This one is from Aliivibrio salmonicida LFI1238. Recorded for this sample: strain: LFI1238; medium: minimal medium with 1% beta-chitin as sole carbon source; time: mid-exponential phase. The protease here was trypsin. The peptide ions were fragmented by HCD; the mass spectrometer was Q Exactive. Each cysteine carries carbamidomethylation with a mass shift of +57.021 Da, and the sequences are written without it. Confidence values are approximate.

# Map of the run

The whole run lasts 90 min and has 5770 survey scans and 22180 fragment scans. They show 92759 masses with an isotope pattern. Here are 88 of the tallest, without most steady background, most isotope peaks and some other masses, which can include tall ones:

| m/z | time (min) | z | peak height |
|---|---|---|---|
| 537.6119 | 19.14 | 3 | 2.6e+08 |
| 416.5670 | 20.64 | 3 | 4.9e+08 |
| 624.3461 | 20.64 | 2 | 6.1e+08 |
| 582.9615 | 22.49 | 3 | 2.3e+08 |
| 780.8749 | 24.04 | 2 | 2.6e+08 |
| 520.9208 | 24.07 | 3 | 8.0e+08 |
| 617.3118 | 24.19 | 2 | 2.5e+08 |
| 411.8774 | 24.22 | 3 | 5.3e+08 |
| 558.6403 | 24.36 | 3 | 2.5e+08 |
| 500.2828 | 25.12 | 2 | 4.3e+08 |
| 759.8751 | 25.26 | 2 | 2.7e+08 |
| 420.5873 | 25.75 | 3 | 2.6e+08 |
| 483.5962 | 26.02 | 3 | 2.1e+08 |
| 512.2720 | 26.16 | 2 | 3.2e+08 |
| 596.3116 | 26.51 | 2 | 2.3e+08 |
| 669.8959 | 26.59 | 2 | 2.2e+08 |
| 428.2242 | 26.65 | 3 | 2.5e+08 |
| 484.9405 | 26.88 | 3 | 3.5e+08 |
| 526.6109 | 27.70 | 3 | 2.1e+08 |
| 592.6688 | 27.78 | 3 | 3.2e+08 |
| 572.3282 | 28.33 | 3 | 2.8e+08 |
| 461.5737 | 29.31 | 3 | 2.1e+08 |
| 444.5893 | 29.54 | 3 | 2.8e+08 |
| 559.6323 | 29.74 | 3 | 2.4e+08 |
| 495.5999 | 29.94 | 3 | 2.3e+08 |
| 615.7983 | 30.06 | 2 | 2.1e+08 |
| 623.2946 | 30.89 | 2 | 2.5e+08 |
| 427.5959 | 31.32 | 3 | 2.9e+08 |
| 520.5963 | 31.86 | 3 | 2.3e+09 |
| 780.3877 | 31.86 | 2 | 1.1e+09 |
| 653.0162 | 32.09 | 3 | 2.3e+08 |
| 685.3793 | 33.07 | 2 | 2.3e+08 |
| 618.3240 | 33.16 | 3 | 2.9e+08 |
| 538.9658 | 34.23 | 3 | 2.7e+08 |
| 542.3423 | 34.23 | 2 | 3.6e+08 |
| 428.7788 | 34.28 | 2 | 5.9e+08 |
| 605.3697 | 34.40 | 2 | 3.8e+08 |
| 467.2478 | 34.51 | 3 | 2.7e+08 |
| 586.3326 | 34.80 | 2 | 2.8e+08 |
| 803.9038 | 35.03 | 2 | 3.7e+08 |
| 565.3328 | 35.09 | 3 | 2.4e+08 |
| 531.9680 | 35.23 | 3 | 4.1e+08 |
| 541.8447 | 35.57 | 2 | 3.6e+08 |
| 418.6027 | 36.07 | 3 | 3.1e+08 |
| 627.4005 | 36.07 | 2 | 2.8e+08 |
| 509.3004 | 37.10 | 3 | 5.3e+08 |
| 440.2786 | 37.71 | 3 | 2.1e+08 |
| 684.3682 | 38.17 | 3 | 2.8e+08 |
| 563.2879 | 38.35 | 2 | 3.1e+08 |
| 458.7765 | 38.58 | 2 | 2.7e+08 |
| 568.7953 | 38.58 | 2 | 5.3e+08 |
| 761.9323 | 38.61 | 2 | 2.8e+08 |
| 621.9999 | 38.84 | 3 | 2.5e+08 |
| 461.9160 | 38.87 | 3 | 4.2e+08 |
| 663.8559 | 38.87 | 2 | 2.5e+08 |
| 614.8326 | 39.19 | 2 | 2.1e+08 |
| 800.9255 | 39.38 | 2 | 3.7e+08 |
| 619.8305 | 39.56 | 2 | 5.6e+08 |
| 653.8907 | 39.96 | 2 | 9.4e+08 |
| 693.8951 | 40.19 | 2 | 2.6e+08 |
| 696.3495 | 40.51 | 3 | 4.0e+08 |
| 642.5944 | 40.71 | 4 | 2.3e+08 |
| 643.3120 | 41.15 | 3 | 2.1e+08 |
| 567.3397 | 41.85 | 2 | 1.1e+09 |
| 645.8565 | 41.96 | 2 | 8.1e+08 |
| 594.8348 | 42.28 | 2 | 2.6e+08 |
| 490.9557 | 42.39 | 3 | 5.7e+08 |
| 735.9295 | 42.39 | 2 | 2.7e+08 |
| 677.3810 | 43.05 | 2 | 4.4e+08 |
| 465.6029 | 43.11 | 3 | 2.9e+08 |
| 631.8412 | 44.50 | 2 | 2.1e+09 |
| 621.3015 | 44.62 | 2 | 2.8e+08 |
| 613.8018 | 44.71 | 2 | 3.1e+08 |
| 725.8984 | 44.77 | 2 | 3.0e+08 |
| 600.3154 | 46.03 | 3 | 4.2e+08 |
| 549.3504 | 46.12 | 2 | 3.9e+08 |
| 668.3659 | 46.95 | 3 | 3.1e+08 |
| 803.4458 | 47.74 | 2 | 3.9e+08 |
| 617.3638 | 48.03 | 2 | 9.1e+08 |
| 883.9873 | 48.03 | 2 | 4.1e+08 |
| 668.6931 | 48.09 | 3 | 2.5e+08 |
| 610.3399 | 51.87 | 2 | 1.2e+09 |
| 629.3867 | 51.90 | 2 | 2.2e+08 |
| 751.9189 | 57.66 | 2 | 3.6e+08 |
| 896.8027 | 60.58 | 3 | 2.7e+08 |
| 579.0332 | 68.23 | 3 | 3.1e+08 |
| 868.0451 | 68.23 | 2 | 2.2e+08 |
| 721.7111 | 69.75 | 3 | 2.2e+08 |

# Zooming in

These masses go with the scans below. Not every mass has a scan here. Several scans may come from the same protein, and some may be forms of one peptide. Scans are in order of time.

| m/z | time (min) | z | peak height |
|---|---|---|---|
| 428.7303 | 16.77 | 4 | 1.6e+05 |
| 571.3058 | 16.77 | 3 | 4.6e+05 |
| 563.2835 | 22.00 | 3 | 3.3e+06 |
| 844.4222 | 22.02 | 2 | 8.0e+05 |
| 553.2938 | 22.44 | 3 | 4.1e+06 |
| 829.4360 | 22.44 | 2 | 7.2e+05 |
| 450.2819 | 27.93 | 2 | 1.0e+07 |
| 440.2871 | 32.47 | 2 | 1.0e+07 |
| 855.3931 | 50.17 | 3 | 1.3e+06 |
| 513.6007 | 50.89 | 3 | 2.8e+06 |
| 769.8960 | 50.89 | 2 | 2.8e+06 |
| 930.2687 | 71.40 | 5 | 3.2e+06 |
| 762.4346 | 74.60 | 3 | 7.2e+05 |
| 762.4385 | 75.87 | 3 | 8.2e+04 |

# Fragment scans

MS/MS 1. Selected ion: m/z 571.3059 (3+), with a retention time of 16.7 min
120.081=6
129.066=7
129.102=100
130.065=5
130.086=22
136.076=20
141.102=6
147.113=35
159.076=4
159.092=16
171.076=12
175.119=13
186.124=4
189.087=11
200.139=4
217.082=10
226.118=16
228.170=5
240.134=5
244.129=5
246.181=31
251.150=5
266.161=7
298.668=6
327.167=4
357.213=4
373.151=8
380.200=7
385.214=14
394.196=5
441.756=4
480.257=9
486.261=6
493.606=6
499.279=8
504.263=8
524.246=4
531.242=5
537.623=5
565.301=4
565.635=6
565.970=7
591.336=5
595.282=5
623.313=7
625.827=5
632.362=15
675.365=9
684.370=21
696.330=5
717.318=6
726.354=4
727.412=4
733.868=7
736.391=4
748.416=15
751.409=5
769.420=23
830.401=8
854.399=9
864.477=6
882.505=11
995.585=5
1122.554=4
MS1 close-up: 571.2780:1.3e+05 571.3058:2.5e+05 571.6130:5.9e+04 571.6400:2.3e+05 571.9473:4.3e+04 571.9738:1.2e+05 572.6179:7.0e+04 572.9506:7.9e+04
Proposed peptide: TDKGEWLLHKEEVK
How sure: 99%
Assigned peaks: 129.102: y1-H2O+; 147.113: y1+; 246.181: y2+; 769.420: y6+; 130.086: y1-NH3+; 684.370: y11++; 159.092: imm W; 748.416: y12++; 632.362: y5+; 385.214: y6++; 882.505: y7+; 189.087: a2+; 217.082: b2+; 675.365: y11-H2O++; 373.151: int(GEW); 830.401: b7+; 499.279: y12+++; 504.263: y4+; 733.868: b12++; 266.161: int(HK); 565.970: parent-NH3+++ isotope; 717.318: b6+; 565.635: parent-NH3+++; 751.409: y6-H2O+; 244.129: int(DK); 251.150: int(LH); 995.585: y8+; 228.170: y2-H2O+; 537.623: y13+++; 591.336: y9++; 531.242: b5+; 441.756: y7++; 357.213: y3-H2O+; 186.124: int(KG); 565.301: parent-H2O+++; 524.246: int(HKEE); 327.167: b3-H2O+

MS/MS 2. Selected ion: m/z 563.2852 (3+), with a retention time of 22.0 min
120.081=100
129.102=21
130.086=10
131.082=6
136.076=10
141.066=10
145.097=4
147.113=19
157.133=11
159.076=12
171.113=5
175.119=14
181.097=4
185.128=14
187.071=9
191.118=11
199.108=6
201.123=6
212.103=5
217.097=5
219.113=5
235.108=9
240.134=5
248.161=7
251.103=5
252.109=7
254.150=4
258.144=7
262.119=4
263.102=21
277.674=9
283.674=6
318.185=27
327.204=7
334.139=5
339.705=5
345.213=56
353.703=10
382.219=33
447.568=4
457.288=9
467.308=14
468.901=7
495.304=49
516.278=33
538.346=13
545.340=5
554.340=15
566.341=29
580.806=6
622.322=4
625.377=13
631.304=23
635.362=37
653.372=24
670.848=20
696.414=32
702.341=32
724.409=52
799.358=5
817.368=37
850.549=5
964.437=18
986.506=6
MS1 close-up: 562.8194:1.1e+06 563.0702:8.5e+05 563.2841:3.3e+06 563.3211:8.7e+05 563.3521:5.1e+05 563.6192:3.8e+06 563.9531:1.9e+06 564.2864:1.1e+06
Proposed peptide: RGPAIASAFDADGNPTK
How sure: 99%
Assigned peaks: 120.081: imm F; 345.213: y3+; 724.409: b8+; 495.304: b5+; 817.368: y8+; 635.362: b7-H2O+; 382.219: b4+; 516.278: y5+; 702.341: y7+; 696.414: a8+; 566.341: b6+; 318.185: b7-H2O++; 653.372: b7+; 631.304: y6+; 129.102: y1-H2O+; 263.102: int(FD); 147.113: y1+; 964.437: y9+; 185.128: int(AI); 467.308: a5+; 538.346: a6+; 625.377: a7+; 159.076: int(AS); 157.133: int(AI-CO); 191.118: int(AF-CO); 141.066: int(AS-H2O); 353.703: b8-H2O++; 130.086: y1-NH3+; 187.071: int(DA); 235.108: int(FD-CO); 248.161: y2+; 327.204: y3-H2O+; 283.674: b6++; 131.082: int(AS-CO); 199.108: int(PT); 986.506: b10+; 171.113: int(PT-CO); 334.139: int(AFD); 799.358: y8-H2O+; 212.103: int(NP); 219.113: int(AF); 181.097: int(PT-H2O)

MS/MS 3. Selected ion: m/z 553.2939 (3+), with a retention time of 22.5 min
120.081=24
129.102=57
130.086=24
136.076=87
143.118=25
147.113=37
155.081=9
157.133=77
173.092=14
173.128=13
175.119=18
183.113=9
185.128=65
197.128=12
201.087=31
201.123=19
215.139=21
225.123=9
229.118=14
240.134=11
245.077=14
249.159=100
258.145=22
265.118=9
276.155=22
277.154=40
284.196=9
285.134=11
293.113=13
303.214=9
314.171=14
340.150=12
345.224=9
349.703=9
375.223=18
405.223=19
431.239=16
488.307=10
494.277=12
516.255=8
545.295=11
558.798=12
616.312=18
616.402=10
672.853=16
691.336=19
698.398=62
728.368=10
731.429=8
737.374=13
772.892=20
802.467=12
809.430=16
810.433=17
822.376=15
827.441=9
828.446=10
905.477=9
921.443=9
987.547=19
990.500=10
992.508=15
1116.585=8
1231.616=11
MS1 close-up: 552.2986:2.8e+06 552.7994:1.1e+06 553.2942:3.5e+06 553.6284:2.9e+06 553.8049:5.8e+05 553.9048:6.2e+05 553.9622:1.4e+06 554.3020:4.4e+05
Proposed peptide: IAELDEGQADKIVEK
How sure: 99%
Assigned peaks: 157.133: a2+; 185.128: b2+; 129.102: y1-H2O+; 147.113: y1+; 130.086: y1-NH3+; 276.155: y2+; 258.145: y2-H2O+; 772.892: y14++; 987.547: y9+; 616.312: y11++; 375.223: y3+; 672.853: y12++; 314.171: b3+; 737.374: y13++; 802.467: y7+; 494.277: y9++; 558.798: y10++; 1231.616: y11+; 488.307: y4+; 728.368: y13-H2O++; 616.402: y5+; 731.429: y6+; 1116.585: y10+
Looks chimeric with: IYEPGLHFK/2 at m/z 552.30, with 277.154: b2+; 431.239: y3+; 698.398: y6+; 827.441: y7+; 990.500: y8+

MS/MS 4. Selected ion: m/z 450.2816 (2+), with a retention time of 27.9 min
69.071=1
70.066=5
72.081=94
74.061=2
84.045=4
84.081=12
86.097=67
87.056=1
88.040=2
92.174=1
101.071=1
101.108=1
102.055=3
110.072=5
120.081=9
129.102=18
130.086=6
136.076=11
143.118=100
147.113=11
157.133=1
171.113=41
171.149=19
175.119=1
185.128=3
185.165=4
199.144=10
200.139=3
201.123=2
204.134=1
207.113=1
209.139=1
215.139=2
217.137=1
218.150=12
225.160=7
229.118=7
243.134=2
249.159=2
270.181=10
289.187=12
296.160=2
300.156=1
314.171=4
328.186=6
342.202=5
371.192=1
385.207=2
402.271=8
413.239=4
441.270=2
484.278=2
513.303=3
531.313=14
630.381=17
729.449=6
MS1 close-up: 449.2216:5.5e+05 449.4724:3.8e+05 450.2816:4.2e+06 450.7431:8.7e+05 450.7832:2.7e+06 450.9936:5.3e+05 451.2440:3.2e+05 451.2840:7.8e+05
Proposed peptide: GLVVELAAK
How sure: 99%
Assigned peaks: 143.118: a2+; 72.081: imm V; 86.097: imm L/I; 171.113: b2+; 171.149: int(VV-CO); 129.102: y1-H2O+; 630.381: y6+; 531.313: y5+; 84.081: imm K-NH3; 218.150: y2+; 289.187: y3+; 147.113: y1+; 199.144: int(VV); 270.181: b3+; 402.271: y4+; 229.118: int(VE); 130.086: y1-NH3+; 729.449: y7+; 328.186: int(VVE); 342.202: int(VEL); 413.239: int(VELA); 314.171: int(ELA); 84.045: imm E-H2O; 200.139: y2-H2O+; 102.055: imm E; 513.303: y5-H2O+; 185.128: int(LA); 201.123: y2-NH3+; 215.139: int(EL-CO); 243.134: int(EL); 385.207: int(ELAA); 296.160: int(ELA-H2O); 441.270: int(LVVE); 157.133: int(LA-CO); 101.108: imm K

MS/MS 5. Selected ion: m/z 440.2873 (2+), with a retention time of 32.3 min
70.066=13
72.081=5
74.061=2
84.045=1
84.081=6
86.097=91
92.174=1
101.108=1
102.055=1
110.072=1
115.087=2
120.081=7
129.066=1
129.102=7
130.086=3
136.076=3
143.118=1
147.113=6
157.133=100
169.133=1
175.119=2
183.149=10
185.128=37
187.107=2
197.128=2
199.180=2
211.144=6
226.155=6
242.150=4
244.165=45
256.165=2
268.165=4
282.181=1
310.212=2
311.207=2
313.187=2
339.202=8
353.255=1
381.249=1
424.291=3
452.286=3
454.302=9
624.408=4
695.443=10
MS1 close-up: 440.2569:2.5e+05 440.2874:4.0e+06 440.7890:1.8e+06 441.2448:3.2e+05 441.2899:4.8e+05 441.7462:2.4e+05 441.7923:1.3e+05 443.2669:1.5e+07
Proposed peptide: ALAGLPIPK
How sure: 99%
Assigned peaks: 157.133: a2+; 86.097: imm L/I; 244.165: y2+; 185.128: b2+; 70.066: imm P; 695.443: y7+; 183.149: int(LP-CO); 454.302: y4+; 339.202: int(AGLP); 129.102: y1-H2O+; 226.155: y2-H2O+; 84.081: imm K-NH3; 147.113: y1+; 211.144: int(LP); 242.150: int(LAG); 268.165: int(GLP); 624.408: y6+; 130.086: y1-NH3+; 313.187: b4+; 256.165: b3+; 101.108: imm K; 381.249: int(GLPI); 129.066: int(AG)

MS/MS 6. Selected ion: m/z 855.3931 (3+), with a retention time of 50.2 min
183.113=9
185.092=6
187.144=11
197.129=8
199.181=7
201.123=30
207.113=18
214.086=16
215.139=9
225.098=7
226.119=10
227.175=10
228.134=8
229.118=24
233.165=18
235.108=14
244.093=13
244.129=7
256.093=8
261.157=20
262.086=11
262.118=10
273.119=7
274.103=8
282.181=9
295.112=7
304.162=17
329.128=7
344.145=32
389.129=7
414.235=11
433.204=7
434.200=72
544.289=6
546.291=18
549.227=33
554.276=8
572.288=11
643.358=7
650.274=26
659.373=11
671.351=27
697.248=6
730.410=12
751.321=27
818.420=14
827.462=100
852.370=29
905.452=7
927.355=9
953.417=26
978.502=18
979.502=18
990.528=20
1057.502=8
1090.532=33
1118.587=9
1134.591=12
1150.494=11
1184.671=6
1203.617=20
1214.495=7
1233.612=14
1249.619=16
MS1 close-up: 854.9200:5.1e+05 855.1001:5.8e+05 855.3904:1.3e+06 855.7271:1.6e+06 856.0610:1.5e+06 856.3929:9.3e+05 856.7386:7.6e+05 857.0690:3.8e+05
Proposed peptide: FM(+15.99)GESEFTIDSADQYPAILEER
How sure: 90%
Assigned peaks: 827.462: y7+; 990.528: y8+; 546.291: y4+; 304.162: y2+; 1233.612: y10+; 730.410: y6+; 414.235: y7++; 659.373: y5+; 927.355: b8-H2O+; 282.181: int(PAI); 1118.587: y9+; 256.093: int(GES-H2O); 274.103: int(GES); 295.112: b2+; 433.204: y3+; 389.129: int(DSAD); 697.248: b6+

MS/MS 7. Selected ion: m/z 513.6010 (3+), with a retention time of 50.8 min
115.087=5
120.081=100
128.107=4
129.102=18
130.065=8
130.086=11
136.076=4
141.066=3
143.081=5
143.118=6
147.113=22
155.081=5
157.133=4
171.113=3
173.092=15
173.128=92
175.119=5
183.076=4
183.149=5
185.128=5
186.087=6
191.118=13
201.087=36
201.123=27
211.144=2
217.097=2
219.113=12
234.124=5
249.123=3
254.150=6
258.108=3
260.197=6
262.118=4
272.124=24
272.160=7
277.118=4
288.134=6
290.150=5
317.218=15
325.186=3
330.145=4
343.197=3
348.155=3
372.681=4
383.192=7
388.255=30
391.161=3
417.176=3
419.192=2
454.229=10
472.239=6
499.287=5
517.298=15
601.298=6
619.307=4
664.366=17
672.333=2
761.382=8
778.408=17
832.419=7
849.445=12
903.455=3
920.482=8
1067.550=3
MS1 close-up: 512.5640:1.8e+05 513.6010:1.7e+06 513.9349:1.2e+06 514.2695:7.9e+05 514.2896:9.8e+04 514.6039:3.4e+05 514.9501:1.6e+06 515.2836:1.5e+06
Proposed peptide: SLAEAFAANFEAGLK
How sure: 99%
Assigned peaks: 120.081: imm F; 173.128: a2+; 201.087: int(AE); 388.255: y4+; 201.123: b2+; 272.124: int(AEA); 147.113: y1+; 129.102: y1-H2O+; 664.366: y6+; 778.408: y7+; 517.298: y5+; 317.218: y3+; 173.092: int(AE-CO); 191.118: int(AF-CO); 219.113: int(AF); 849.445: y8+; 130.086: y1-NH3+; 454.229: b5-H2O+; 920.482: y9+; 761.382: b8+; 383.192: b4-H2O+; 272.160: b3+; 832.419: y8-NH3+; 186.087: int(AN); 254.150: b3-H2O+; 260.197: y2+; 143.118: int(GL-CO); 472.239: b5+; 601.298: b6-H2O+; 234.124: int(NF-CO); 290.150: int(AFA); 185.128: int(LA); 499.287: y5-H2O+; 115.087: int(AA-CO); 143.081: int(AA); 277.118: int(FE); 183.076: int(AE-H2O); 330.145: int(EAF-H2O); 619.307: b6+; 262.118: int(NF); 157.133: int(LA-CO); 348.155: int(EAF); 258.108: int(EAG); 249.123: int(FE-CO); 903.455: y9-NH3+; 391.161: int(NFE); 171.113: int(GL); 1067.550: y10+; 419.192: int(AEAF); 672.333: b7-H2O+

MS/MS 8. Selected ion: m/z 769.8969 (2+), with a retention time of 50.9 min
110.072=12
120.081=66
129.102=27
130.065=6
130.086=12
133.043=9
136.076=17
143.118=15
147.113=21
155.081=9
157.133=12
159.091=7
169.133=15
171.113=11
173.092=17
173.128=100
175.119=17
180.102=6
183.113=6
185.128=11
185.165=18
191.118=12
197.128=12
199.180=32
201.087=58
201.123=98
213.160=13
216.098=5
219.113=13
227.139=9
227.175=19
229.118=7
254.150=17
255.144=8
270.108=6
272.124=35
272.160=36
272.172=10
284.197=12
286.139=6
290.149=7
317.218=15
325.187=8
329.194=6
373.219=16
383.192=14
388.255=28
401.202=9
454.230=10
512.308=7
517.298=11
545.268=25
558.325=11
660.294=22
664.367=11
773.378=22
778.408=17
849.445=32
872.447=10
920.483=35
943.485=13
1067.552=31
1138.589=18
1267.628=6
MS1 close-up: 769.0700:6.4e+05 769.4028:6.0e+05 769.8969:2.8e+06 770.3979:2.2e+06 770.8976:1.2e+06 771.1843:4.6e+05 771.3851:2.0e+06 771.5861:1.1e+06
Same neutral mass as scan 7, in a different charge state and at about the same time. Recurring here: that scan's y3+, y4+, y5+, y6+, y7+, y8+, y9+ and y10+.
Proposed peptide: SLAEAFAANFEAGLK
How sure: 99%
Assigned peaks: 173.128: a2+; 201.123: b2+; 120.081: imm F; 201.087: int(AE); 272.160: b3+; 920.483: y9+; 272.124: int(AEA); 849.445: y8+; 1067.552: y10+; 388.255: y4+; 129.102: y1-H2O+; 147.113: y1+; 1138.589: y11+; 778.408: y7+; 254.150: b3-H2O+; 173.092: int(AE-CO); 317.218: y3+; 143.118: int(GL-CO); 383.192: b4-H2O+; 219.113: int(AF); 191.118: int(AF-CO); 157.133: int(LA-CO); 130.086: y1-NH3+; 185.128: int(LA); 664.367: y6+; 171.113: int(GL); 517.298: y5+; 454.230: b5-H2O+; 401.202: b4+; 290.149: int(AFA); 1267.628: y12+; 183.113: b2-H2O+

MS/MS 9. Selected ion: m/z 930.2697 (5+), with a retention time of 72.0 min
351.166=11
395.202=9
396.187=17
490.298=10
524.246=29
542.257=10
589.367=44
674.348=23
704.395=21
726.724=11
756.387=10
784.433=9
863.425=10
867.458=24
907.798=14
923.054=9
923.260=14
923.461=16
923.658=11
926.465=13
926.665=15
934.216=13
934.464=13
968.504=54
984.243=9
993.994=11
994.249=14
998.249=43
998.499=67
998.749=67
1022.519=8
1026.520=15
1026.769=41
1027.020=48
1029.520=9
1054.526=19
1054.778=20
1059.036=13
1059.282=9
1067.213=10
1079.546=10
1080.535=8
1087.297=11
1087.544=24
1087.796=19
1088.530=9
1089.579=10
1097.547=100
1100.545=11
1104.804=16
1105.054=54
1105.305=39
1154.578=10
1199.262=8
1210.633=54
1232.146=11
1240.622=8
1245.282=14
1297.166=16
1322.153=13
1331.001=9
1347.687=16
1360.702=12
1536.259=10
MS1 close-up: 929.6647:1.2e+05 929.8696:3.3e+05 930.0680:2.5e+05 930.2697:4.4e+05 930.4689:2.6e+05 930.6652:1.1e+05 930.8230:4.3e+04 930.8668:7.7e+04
Proposed peptide: no peptide assigned
Several fragments fit a peptide of similar m/z: EVANQIGTVHHEMTYTIQEGLDAIRDVIYHIETYDVTTIR/5 at m/z 929.67, with 490.298: y4+; 542.257: b5+; 589.367: y5+; 704.395: y6+; 867.458: y7+; 968.504: y8+; 1097.547: y9+; 1210.633: y10+; 1347.687: y11+

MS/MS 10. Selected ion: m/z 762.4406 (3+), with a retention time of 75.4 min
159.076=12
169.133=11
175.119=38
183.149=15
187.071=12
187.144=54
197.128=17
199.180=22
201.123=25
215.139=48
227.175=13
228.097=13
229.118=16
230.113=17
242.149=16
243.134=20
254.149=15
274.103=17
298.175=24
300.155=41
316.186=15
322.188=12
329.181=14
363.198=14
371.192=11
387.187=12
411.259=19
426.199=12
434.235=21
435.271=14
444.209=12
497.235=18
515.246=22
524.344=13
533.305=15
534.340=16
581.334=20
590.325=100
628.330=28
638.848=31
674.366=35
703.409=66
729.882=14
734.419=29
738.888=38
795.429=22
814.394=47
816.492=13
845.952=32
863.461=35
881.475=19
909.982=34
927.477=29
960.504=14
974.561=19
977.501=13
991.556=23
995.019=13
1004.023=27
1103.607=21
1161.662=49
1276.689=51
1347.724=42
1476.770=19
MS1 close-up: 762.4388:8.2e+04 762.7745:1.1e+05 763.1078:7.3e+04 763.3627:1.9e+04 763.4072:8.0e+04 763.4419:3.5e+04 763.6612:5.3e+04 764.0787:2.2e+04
Proposed peptide: TLTILLGDELIEGTILGVASTR
How sure: 99%
Assigned peaks: 590.325: y6+; 703.409: y7+; 187.144: a2+; 215.139: b2+; 300.155: int(IEG); 175.119: y1+; 298.175: b3-H2O+; 1103.607: y11+; 434.235: y4+; 411.259: b4-H2O+; 974.561: y10+; 197.128: b2-H2O+; 533.305: y5+; 316.186: b3+; 363.198: y3+; 524.344: b5-H2O+; 816.492: y8+

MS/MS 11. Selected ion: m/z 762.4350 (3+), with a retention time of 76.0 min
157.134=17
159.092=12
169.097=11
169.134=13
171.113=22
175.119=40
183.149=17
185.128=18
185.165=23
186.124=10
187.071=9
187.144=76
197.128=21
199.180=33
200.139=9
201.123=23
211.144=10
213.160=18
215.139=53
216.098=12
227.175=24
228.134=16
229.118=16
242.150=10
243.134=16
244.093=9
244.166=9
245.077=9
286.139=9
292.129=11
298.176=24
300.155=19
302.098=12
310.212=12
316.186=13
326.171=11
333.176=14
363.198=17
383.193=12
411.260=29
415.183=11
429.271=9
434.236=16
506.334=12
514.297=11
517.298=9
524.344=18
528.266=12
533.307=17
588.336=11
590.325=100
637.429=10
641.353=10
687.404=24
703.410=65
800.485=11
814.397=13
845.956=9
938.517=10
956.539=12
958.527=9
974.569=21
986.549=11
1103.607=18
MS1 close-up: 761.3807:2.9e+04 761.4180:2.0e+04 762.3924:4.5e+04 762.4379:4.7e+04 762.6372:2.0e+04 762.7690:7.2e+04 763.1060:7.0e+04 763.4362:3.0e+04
The same precursor as scan 10. Shared peaks include scan 10's y1+, y3+, y4+, y5+, y6+, y7+, y10+ and y11+.
Proposed peptide: TLTILLGDELIEGTILGVASTR
How sure: 99%
Assigned peaks: 590.325: y6+; 187.144: a2+; 703.410: y7+; 215.139: b2+; 175.119: y1+; 199.180: int(IL-CO); 411.260: b4-H2O+; 298.176: b3-H2O+; 227.175: int(IL); 171.113: int(LG); 974.569: y10+; 197.128: b2-H2O+; 300.155: int(IEG); 524.344: b5-H2O+; 1103.607: y11+; 533.307: y5+; 363.198: y3+; 228.134: int(GVA); 243.134: int(EL); 434.236: y4+; 316.186: b3+; 302.098: int(GDE); 415.183: int(LGDE); 938.517: b9-H2O+; 637.429: b6-H2O+; 245.077: int(DE); 429.271: b4+; 286.139: int(LGD); 187.071: int(EG)

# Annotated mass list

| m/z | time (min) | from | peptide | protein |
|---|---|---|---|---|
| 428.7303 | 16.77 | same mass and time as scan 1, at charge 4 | TDKGEWLLHKEEVK | glyS |
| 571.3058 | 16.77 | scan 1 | TDKGEWLLHKEEVK | glyS |
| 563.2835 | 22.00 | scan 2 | RGPAIASAFDADGNPTK | glyS |
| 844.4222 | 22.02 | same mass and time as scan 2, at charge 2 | RGPAIASAFDADGNPTK | glyS |
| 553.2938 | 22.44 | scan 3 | IAELDEGQADKIVEK | glyS |
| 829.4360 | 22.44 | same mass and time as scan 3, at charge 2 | IAELDEGQADKIVEK | glyS |
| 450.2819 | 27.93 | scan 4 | GLVVELAAK | glyS |
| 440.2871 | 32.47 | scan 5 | ALAGLPIPK | glyS |
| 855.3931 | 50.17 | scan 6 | FM(+15.99)GESEFTIDSADQYPAILEER | glyS |
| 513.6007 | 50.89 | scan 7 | SLAEAFAANFEAGLK | glyS |
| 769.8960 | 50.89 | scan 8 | SLAEAFAANFEAGLK | glyS |
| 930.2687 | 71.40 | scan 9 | unknown | - |
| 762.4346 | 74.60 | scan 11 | TLTILLGDELIEGTILGVASTR | glyS |
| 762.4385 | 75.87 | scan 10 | TLTILLGDELIEGTILGVASTR | glyS |

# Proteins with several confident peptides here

- Scans 1, 2, 3, 4, 5, 6, 7, 8, 10 and 11: 8 peptides of Glycine--tRNA ligase beta subunit (glyS, B6EGT3). These scans cover residues 21-35, 57-88, 109-122, 128-145, 162-183 and 190-211 of its 688 residues.